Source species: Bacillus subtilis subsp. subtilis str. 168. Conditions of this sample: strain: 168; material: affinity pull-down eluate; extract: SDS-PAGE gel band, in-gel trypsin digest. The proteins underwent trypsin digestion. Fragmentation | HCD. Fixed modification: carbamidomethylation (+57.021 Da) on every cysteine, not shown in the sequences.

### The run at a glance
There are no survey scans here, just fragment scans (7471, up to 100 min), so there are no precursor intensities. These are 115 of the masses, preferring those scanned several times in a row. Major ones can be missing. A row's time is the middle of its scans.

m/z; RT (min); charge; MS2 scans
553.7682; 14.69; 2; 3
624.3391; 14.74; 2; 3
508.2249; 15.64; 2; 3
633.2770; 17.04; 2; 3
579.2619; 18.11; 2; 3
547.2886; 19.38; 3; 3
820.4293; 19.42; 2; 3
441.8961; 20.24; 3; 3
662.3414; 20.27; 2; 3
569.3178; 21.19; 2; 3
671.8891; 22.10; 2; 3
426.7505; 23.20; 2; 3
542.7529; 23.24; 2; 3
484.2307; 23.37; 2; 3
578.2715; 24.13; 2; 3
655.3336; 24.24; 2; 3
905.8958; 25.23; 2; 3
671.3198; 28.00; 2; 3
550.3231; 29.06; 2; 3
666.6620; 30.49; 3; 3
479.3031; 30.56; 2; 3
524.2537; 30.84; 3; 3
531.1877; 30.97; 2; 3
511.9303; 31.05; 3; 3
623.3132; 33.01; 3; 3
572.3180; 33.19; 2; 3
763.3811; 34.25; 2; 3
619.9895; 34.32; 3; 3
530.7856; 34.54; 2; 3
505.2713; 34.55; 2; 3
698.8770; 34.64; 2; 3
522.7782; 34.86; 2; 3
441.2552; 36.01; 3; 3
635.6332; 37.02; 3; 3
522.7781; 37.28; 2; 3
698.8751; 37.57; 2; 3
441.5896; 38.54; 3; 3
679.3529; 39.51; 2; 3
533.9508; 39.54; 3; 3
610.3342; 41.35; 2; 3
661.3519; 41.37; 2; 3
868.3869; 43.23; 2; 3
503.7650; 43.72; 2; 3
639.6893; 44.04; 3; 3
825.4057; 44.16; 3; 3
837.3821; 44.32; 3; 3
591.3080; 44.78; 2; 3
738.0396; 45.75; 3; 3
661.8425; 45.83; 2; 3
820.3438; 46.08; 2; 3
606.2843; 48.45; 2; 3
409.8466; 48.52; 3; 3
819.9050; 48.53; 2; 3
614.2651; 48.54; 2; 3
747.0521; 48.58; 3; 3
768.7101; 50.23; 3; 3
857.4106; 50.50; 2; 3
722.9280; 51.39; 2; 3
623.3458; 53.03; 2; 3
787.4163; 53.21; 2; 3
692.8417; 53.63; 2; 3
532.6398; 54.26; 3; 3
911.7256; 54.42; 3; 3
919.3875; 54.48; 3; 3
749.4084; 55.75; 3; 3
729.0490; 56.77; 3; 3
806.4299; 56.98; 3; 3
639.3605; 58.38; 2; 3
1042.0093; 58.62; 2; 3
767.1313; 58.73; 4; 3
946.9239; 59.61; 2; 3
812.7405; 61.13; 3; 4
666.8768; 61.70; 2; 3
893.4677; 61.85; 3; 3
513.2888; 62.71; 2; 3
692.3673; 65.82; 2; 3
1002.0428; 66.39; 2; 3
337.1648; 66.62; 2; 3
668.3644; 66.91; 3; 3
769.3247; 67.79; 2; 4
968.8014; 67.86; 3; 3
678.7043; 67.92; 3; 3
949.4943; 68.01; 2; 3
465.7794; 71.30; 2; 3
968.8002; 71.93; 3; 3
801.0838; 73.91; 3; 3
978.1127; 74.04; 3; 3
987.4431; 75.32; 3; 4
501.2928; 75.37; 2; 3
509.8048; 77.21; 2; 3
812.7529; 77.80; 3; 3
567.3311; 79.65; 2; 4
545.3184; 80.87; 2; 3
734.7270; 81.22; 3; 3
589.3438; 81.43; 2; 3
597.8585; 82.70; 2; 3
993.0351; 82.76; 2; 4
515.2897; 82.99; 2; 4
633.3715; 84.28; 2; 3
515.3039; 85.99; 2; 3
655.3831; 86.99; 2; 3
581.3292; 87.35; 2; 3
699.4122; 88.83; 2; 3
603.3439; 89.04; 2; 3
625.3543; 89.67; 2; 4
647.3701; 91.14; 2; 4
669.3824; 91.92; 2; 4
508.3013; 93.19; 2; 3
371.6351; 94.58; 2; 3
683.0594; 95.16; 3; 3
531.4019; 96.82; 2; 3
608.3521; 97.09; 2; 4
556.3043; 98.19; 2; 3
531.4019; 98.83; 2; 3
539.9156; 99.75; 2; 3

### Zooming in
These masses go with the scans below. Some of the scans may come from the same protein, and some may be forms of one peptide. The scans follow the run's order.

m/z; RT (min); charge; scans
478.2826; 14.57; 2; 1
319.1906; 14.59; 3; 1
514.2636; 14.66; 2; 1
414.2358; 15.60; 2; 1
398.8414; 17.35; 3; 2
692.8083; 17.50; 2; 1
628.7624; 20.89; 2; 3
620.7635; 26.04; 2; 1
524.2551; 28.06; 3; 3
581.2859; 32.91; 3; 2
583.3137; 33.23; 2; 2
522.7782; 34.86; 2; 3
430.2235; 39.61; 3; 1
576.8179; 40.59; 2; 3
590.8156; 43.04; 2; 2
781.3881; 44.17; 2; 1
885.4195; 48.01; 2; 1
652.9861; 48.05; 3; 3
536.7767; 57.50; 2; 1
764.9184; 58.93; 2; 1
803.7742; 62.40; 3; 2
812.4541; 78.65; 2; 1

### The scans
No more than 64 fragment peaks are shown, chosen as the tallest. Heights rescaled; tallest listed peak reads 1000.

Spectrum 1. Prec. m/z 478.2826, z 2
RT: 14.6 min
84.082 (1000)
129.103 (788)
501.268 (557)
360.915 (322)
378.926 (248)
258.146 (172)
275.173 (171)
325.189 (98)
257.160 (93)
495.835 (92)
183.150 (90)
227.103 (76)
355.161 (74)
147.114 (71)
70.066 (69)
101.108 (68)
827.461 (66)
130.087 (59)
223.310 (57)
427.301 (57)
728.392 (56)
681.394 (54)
Possible sequences:
1. KVNIPEQK	0.99
Assigned peaks: immonium P = 70.066, immonium K-NH3 = 84.082, a1 = 101.108, y1-H2O = 129.103, y1-NH3 = 130.087, y1 = 147.114, y2-H2O = 257.160, y2-NH3 = 258.146, y2 = 275.173, b3-NH3 = 325.189, internal PEQ = 355.161, y4 = 501.268, b6 = 681.394, y6 = 728.392, y7 = 827.461

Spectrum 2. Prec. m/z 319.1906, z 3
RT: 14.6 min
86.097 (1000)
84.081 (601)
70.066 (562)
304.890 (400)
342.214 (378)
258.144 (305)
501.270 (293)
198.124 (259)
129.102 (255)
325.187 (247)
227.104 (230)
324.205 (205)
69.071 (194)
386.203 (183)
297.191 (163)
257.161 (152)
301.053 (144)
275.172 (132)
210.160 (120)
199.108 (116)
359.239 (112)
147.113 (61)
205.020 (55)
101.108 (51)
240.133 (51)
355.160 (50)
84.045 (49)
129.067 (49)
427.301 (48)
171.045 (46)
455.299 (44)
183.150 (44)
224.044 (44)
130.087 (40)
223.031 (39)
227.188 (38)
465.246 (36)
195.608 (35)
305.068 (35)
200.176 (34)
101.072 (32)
Same neutral mass as scan 1, at another charge and at about the same time. Shared peaks include that scan's y1, y2 and y4.
Possible sequences:
1. KVNIPEQK	0.98
Assigned peaks: immonium P = 70.066, immonium E-H2O = 84.045, immonium K-NH3 = 84.081, immonium L/I = 86.097, immonium Q = 101.072, a1 = 101.108, y1-H2O = 129.102, y1-NH3 = 130.087, y1 = 147.113, internal PE-CO = 199.108, a2 = 200.176, b2-H2O = 210.160, internal PE = 227.104, y2-H2O = 257.161, y2-NH3 = 258.144, y2 = 275.172, b3-H2O = 324.205, b3-NH3 = 325.187, b3 = 342.214, internal PEQ = 355.160, y3-H2O = 386.203, a4 = 427.301, b4 = 455.299, y4 = 501.270

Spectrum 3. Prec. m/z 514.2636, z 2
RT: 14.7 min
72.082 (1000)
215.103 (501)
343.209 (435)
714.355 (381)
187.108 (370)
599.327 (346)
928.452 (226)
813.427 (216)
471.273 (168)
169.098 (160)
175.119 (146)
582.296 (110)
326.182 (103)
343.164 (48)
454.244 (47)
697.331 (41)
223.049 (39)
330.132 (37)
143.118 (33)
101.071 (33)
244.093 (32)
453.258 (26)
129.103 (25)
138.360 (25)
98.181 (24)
Possible sequences:
1. VDVDQQPAR	0.99
Assigned peaks: immonium V = 72.082, immonium Q = 101.071, internal PA = 169.098, y1 = 175.119, a2 = 187.108, b2 = 215.103, internal DQ = 244.093, y3-NH3 = 326.182, internal DVD = 330.132, internal VDQ = 343.164, y3 = 343.209, y4-H2O = 453.258, y4-NH3 = 454.244, y4 = 471.273, y5-NH3 = 582.296, y5 = 599.327, y6-NH3 = 697.331, y6 = 714.355, y7 = 813.427, y8 = 928.452

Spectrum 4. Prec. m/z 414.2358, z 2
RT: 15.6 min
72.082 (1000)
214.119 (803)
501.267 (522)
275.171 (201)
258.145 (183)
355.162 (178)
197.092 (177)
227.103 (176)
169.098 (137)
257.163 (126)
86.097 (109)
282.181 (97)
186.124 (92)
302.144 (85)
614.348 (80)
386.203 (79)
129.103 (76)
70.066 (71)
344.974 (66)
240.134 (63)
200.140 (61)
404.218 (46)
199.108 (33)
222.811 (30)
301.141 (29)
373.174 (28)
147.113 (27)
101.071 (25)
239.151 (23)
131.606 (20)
Compared with scan 2, the neutral mass is about 128.09 Da lighter. The peaks in common include that scan's y1, y2 and y4. Moved by the same mass: that scan's b3 to 214.119 (b2 here).
Possible sequences:
1. VNIPEQK	0.99
Assigned peaks: immonium P = 70.066, immonium V = 72.082, immonium L/I = 86.097, immonium Q = 101.071, y1-H2O = 129.103, y1 = 147.113, a2 = 186.124, b2-NH3 = 197.092, internal PE-CO = 199.108, b2 = 214.119, internal PE = 227.103, y2-H2O = 257.163, y2-NH3 = 258.145, y2 = 275.171, internal PEQ = 355.162, y3-H2O = 386.203, y3 = 404.218, y4 = 501.267, y5 = 614.348

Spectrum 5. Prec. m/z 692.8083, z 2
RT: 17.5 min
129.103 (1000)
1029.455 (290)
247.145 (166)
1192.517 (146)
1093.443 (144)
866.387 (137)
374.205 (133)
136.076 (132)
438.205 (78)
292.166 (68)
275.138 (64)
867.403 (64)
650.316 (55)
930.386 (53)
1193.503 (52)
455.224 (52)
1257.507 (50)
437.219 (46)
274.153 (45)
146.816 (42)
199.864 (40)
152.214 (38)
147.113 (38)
Possible sequences:
1. KYYSEFESGM(ox)K	0.90
Assigned peaks: y1-H2O = 129.103, immonium Y = 136.076, y1 = 147.113, b2-H2O = 274.153, b2-NH3 = 275.138, b2 = 292.166, y4-CH4SO = 374.205, b3-H2O = 437.219, y4 = 438.205, b3 = 455.224, y6-CH4SO = 650.316, y8-CH4SO = 866.387, y8 = 930.386, y9-CH4SO = 1029.455, y9 = 1093.443, y10-CH4SO = 1192.517

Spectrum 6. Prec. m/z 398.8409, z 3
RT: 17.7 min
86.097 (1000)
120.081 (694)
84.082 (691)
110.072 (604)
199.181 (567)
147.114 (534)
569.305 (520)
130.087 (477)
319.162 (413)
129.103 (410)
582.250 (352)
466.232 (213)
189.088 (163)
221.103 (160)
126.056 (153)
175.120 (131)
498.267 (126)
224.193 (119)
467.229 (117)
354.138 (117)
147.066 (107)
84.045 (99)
Possible sequences:
1. SEHLDM(ox)FGDK	0.99
Assigned peaks: immonium E-H2O = 84.045, immonium K-NH3 = 84.082, immonium L/I = 86.097, immonium H = 110.072, immonium F = 120.081, y1-H2O = 129.103, y1-NH3 = 130.087, y1 = 147.114, a2 = 189.088, y3 = 319.162, b3 = 354.138, y4 = 466.232, b4 = 467.229, b5 = 582.250

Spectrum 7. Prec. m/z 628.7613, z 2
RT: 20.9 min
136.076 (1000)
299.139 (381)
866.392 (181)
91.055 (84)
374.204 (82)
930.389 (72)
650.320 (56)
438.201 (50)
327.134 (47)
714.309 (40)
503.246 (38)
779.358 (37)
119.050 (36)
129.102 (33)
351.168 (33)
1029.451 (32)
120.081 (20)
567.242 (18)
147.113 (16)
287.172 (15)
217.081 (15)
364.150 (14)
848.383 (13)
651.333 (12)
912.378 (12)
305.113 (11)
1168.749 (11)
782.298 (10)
Relative to scan 5, this peptide measures about 128.09 Da lighter. The peaks in common include scan 5's y1, y4 and y8. Moved by the same mass: that scan's b3 to 327.134 (b2 here).
Possible sequences:
1. YYSEFESGM(ox)K	0.99
Assigned peaks: immonium F = 120.081, y1-H2O = 129.102, immonium Y = 136.076, y1 = 147.113, internal SE = 217.081, y3-CH4SO = 287.172, a2 = 299.139, b2 = 327.134, y3 = 351.168, internal SEF = 364.150, y4-CH4SO = 374.204, y4 = 438.201, y5-CH4SO = 503.246, y5 = 567.242, y6 = 714.309, y7-CH4SO = 779.358, y8-CH4SO = 866.392, y8-H2O = 912.378, y8 = 930.389, y9-CH4SO = 1029.451

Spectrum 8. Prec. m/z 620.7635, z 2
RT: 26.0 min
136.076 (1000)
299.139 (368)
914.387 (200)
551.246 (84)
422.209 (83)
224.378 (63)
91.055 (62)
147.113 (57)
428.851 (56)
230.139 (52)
Relative to scan 7, the neutral mass is about 16.00 Da lighter. The peaks in common include that scan's y1. Moved by the same mass: scan 7's y4 to 422.209, y5 to 551.246, y8 to 914.387.
Possible sequences:
1. YYSEFESGMK	0.90
Assigned peaks: immonium Y = 136.076, y1 = 147.113, a2 = 299.139, y4 = 422.209, y5 = 551.246, y8 = 914.387

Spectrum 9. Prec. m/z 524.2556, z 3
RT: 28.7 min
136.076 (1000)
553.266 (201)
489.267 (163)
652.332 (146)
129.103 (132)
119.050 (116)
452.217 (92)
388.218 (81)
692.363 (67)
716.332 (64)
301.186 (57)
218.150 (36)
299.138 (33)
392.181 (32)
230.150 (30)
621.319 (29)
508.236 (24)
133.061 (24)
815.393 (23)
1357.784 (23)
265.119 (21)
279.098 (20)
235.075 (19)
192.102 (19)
Possible sequences:
1. TKYDLAYYTSM(ox)AK	0.99
Assigned peaks: y1-H2O = 129.103, immonium Y = 136.076, y2 = 218.150, b2 = 230.150, internal SM(ox) = 235.075, internal YT = 265.119, internal YD = 279.098, y3-CH4SO = 301.186, y4-CH4SO = 388.218, internal YDL = 392.181, y4 = 452.217, y5-CH4SO = 489.267, b4 = 508.236, y5 = 553.266, b5 = 621.319, y6-CH4SO = 652.332, b6 = 692.363, y6 = 716.332, y7-CH4SO = 815.393

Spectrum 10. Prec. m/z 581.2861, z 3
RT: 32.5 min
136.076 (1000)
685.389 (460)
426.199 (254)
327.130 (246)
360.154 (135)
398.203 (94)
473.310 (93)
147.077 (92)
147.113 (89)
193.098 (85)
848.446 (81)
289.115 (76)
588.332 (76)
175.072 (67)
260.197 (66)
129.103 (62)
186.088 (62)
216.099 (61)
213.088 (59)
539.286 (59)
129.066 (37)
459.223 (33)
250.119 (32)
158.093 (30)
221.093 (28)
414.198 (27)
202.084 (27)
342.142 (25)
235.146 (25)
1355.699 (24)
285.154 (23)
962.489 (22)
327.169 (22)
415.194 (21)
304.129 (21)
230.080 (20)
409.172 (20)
Possible sequences:
1. SSNAVGYTNYPDNVIK	0.99
Assigned peaks: y1-H2O = 129.103, immonium Y = 136.076, a2 = 147.077, y1 = 147.113, internal NA-CO = 158.093, b2 = 175.072, internal NA = 186.088, internal GY-CO = 193.098, internal SN = 202.084, internal PD = 213.088, internal TN = 216.099, internal GY = 221.093, internal DN = 230.080, y2 = 260.197, internal NAV = 285.154, b3 = 289.115, internal PDN = 327.130, b4-H2O = 342.142, b4 = 360.154, internal PDNV = 426.199, b5 = 459.223, y4 = 473.310, internal PDNVI = 539.286, y5 = 588.332, y6 = 685.389, y7 = 848.446, y8 = 962.489

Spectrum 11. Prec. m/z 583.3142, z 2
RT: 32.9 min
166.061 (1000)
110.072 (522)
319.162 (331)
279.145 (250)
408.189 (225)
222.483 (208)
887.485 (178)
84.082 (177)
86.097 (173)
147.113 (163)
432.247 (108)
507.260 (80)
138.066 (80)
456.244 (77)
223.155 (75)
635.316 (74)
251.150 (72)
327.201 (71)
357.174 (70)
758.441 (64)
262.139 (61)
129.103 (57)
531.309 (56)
Possible sequences:
1. (fo)-HIEVQVIGDK	0.90
Assigned peaks: immonium K-NH3 = 84.082, immonium L/I = 86.097, immonium H = 110.072, y1-H2O = 129.103, a1 = 138.066, y1 = 147.113, b1 = 166.061, a2 = 251.150, y2 = 262.139, b2 = 279.145, y3 = 319.162, internal VQV = 327.201, b3 = 408.189, y4 = 432.247, internal EVQV = 456.244, b4 = 507.260, y5 = 531.309, b5 = 635.316, y7 = 758.441, y8 = 887.485

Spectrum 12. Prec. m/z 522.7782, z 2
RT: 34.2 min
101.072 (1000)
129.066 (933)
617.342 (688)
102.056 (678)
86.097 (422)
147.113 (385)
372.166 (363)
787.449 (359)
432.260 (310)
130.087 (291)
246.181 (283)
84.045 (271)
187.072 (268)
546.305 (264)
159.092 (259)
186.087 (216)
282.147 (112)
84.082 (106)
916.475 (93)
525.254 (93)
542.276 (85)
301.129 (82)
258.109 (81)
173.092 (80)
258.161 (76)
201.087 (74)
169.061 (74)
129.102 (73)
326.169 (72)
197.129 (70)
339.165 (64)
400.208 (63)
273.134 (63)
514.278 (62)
Possible sequences:
1. GAEGLANWVK	0.99
Assigned peaks: immonium E-H2O = 84.045, immonium K-NH3 = 84.082, immonium L/I = 86.097, a2 = 101.072, immonium E = 102.056, b2 = 129.066, y1-H2O = 129.102, y1-NH3 = 130.087, y1 = 147.113, immonium W = 159.092, internal EG-H2O = 169.061, internal AE-CO = 173.092, internal AN = 186.087, internal EG = 187.072, internal AE = 201.087, y2 = 246.181, b3 = 258.109, internal NW-CO = 273.134, internal NW = 301.129, internal ANW = 372.166, y3 = 432.260, y4 = 546.305, y5 = 617.342, y7 = 787.449

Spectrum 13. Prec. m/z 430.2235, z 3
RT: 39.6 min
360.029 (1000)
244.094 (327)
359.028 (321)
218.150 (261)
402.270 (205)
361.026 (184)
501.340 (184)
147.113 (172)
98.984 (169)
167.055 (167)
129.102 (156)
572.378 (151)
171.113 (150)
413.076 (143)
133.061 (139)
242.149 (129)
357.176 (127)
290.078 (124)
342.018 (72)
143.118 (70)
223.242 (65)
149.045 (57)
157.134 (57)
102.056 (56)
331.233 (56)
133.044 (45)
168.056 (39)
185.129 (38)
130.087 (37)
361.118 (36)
Possible sequences:
1. DQICEAAVALAK	0.99
Assigned peaks: immonium E = 102.056, y1-H2O = 129.102, y1-NH3 = 130.087, immonium C(cam) = 133.044, y1 = 147.113, y2 = 218.150, internal AAV = 242.149, b2 = 244.094, y3 = 331.233, b3 = 357.176, internal CEA = 361.118, y4 = 402.270, y5 = 501.340, y6 = 572.378

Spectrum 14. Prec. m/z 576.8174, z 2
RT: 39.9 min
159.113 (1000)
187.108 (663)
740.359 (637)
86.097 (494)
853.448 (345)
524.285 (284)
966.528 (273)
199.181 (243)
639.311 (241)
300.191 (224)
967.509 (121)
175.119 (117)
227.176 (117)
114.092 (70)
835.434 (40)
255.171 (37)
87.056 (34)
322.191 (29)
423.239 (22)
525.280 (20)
Possible sequences:
1. SVLLTDTTFR	0.99
Assigned peaks: immonium L/I = 86.097, a2 = 159.113, y1 = 175.119, b2 = 187.108, internal LL-CO = 199.181, internal LL = 227.176, b3 = 300.191, y2 = 322.191, y3 = 423.239, y4 = 524.285, y5 = 639.311, y6 = 740.359, y7-H2O = 835.434, y7 = 853.448, y8 = 966.528

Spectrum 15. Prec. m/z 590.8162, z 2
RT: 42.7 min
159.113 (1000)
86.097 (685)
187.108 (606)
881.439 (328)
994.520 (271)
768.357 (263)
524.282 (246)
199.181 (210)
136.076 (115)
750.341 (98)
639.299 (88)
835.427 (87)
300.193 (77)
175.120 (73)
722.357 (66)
Against scan 14, this peptide measures about 28.00 Da heavier. Recurring here: scan 14's b2, b3, y1, y4 and y5. Shifted by that mass: that scan's y6 to 768.357, y7 to 881.439, y8 to 994.520.
Possible sequences:
1. SVLLT(fo)DTTFR	0.85
Assigned peaks: immonium L/I = 86.097, a2 = 159.113, y1 = 175.120, b2 = 187.108, b3 = 300.193, y4 = 524.282, y5 = 639.299, y6-H2O = 750.341, y6 = 768.357, y7 = 881.439, y8 = 994.520

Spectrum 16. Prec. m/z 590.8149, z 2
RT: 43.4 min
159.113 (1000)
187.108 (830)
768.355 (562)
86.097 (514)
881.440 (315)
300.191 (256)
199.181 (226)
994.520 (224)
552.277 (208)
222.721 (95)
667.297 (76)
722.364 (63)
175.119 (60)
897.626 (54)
Possible sequences:
1. SVLLTDT(fo)TFR	0.45
2. SVLLTDTT(fo)FR	0.45
Positional isomers that this scan does not fully resolve.
Assigned peaks, assuming the first: immonium L/I = 86.097, a2 = 159.113, y1 = 175.119, b2 = 187.108, b3 = 300.191, y4 = 552.277, y5 = 667.297, y6 = 768.355, y7 = 881.440, y8 = 994.520

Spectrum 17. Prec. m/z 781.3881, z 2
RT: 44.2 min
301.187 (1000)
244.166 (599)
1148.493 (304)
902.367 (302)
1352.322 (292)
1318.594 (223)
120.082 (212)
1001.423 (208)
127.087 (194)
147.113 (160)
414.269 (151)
Possible sequences:
1. (fo)-RCEEEGIVFIGPK	0.80
Assigned peaks: immonium F = 120.082, y1 = 147.113, y2 = 244.166, y3 = 301.187, y4 = 414.269, b7 = 902.367, b8 = 1001.423, b9 = 1148.493, b11 = 1318.594

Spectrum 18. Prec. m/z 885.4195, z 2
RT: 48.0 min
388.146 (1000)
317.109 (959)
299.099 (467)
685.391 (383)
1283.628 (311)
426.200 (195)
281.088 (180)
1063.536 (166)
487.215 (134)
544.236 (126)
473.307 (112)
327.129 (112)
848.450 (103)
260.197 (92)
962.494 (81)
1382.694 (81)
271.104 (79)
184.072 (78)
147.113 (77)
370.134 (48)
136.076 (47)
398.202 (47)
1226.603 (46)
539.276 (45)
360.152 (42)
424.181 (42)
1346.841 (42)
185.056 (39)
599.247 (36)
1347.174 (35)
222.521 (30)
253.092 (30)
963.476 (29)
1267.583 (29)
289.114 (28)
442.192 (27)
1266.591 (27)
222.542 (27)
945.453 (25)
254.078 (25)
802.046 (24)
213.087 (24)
Relative to scan 10, this peptide measures about 27.99 Da heavier. Recurring here: scan 10's y1, y2, y4, y6, y7 and y8. Shifted by that mass: scan 10's b3 to 317.109, b4 to 388.146, b5 to 487.215.
Possible sequences:
1. (fo)-SSNAVGYTNYPDNVIK	0.85
Assigned peaks: immonium Y = 136.076, y1 = 147.113, b2-H2O = 185.056, internal PD = 213.087, y2 = 260.197, a3 = 289.114, b3-H2O = 299.099, b3 = 317.109, internal PDN = 327.129, a4 = 360.152, b4-H2O = 370.134, b4 = 388.146, internal PDNV = 426.200, y4 = 473.307, b5 = 487.215, b6 = 544.236, y6 = 685.391, y7 = 848.450, y8 = 962.494, y9 = 1063.536, y10 = 1226.603, y11-NH3 = 1266.591, y11 = 1283.628, y12 = 1382.694

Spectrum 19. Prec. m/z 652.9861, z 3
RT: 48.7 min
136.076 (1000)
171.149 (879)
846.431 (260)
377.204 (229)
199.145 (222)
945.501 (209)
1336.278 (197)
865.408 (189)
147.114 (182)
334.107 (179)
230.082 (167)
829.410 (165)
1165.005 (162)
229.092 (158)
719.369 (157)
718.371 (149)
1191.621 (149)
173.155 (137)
Possible sequences:
1. VVGDM(ox)ALYM(ox)VQNNLTEK	0.90
Assigned peaks: immonium Y = 136.076, y1 = 147.114, a2 = 171.149, b2 = 199.145, internal NN = 229.092, internal DM(ox)A = 334.107, y3 = 377.204, y6 = 718.371, y7-NH3 = 829.410, y7 = 846.431, b8 = 865.408, y8 = 945.501

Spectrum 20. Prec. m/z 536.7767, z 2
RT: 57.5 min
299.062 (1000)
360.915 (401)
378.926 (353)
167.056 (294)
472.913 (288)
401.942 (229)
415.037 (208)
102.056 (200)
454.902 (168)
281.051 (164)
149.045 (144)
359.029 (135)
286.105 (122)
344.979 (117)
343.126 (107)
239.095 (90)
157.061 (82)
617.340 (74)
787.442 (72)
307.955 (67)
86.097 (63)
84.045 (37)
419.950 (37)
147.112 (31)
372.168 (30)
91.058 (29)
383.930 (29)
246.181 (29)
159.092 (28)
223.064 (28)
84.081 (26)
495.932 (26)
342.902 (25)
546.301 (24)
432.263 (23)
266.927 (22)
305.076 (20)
Possible sequences:
1. (fo)-GAEGLANWVK	0.40
Assigned peaks: immonium E-H2O = 84.045, immonium K-NH3 = 84.081, immonium L/I = 86.097, immonium E = 102.056, y1 = 147.112, b2 = 157.061, immonium W = 159.092, y2 = 246.181, b3 = 286.105, b4 = 343.126, y3 = 432.263, y4 = 546.301, y5 = 617.340, y7 = 787.442

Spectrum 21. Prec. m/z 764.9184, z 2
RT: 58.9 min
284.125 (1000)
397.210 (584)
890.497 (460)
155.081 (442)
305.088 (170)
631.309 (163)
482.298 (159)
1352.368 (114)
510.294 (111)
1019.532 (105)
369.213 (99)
Possible sequences:
1. PGELLEPVSFEAIK	0.90
Assigned peaks: b2 = 155.081, b3 = 284.125, a4 = 369.213, b4 = 397.210, a5 = 482.298, b5 = 510.294, internal PVSFEA = 631.309, y8 = 890.497, y9 = 1019.532

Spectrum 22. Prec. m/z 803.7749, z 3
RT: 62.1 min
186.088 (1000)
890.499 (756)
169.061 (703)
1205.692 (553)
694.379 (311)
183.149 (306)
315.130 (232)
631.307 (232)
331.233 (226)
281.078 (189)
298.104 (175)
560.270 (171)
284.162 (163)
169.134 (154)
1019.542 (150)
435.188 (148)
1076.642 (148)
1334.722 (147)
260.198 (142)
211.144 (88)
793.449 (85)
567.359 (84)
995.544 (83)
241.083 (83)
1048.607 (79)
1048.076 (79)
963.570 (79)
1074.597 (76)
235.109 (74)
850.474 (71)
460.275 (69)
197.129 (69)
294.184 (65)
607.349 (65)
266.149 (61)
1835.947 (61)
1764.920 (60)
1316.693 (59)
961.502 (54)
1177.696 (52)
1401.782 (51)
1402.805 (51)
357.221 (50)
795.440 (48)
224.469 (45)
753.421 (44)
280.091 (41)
Possible sequences:
1. GQEPITVRPGELLEPVSFEAIK	0.90
Assigned peaks: b2-NH3 = 169.061, internal PV-CO = 169.134, internal PI-CO = 183.149, b2 = 186.088, internal PV = 197.129, internal PI = 211.144, internal SF = 235.109, y2 = 260.198, internal PVS-H2O = 266.149, internal PVS = 284.162, b3-NH3 = 298.104, b3 = 315.130, y3 = 331.233, internal SFEA = 435.188, y4 = 460.275, internal PVSFE = 560.270, internal PITVR = 567.359, y5 = 607.349, internal PVSFEA = 631.307, y6 = 694.379, y7 = 793.449, y8 = 890.499, b9-NH3 = 961.502, y9 = 1019.542, y19 2+ = 1048.076

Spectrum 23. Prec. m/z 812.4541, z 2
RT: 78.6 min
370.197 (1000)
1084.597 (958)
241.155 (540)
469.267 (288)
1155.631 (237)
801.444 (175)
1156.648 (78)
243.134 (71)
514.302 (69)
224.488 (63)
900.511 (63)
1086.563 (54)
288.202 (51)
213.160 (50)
Possible sequences:
1. (fo)-VIEVAPSVSLSPELR	0.85
Assigned peaks: a2 = 213.160, b2 = 241.155, internal IE = 243.134, y2 = 288.202, b3 = 370.197, b4 = 469.267, y4 = 514.302, y7 = 801.444, y8 = 900.511, y10 = 1084.597, y11 = 1155.631

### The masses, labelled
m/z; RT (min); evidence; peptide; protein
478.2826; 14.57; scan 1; KVNIPEQK; pyc
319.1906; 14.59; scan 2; KVNIPEQK; pyc
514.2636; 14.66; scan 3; VDVDQQPAR; pyc
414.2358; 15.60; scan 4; VNIPEQK; pyc
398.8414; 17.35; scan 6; SEHLDM(ox)FGDK; pyc
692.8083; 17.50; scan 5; KYYSEFESGM(ox)K; pyc
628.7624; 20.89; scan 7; YYSEFESGM(ox)K; pyc
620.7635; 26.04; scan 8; YYSEFESGMK; pyc
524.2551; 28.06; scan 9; TKYDLAYYTSM(ox)AK; pyc
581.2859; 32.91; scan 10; SSNAVGYTNYPDNVIK; pyc
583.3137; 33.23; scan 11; (fo)-HIEVQVIGDK; pyc
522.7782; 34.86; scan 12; GAEGLANWVK; pyc
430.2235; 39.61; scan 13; DQICEAAVALAK; pyc
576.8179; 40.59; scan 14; SVLLTDTTFR; pyc
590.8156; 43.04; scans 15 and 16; SVLLT(fo)DTTFR; pyc
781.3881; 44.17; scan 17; (fo)-RCEEEGIVFIGPK (uncertain); pyc, if the peptide is right
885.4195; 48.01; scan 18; (fo)-SSNAVGYTNYPDNVIK; pyc
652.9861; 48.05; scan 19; VVGDM(ox)ALYM(ox)VQNNLTEK; pyc
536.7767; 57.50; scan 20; (fo)-GAEGLANWVK (only a guess); pyc, if the peptide is right
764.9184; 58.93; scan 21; PGELLEPVSFEAIK; pyc
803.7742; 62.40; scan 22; GQEPITVRPGELLEPVSFEAIK; pyc
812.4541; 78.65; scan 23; (fo)-VIEVAPSVSLSPELR; pyc

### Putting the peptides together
- Scans 1, 2, 3, 4, 5, 6, 7, 8, 9, 10, 11, 12, 13, 14, 15, 16, 18, 19, 21, 22 and 23: 16 peptides of Pyruvate carboxylase (pyc, Q9KWU4). These scans cover residues 112-121, 213-222, 243-269, 329-336, 502-510, 520-529, 533-542, 616-631, 687-699, 813-823, 881-897 and 938-959 of its 1148 residues. Scans 17 and 20 may belong here too.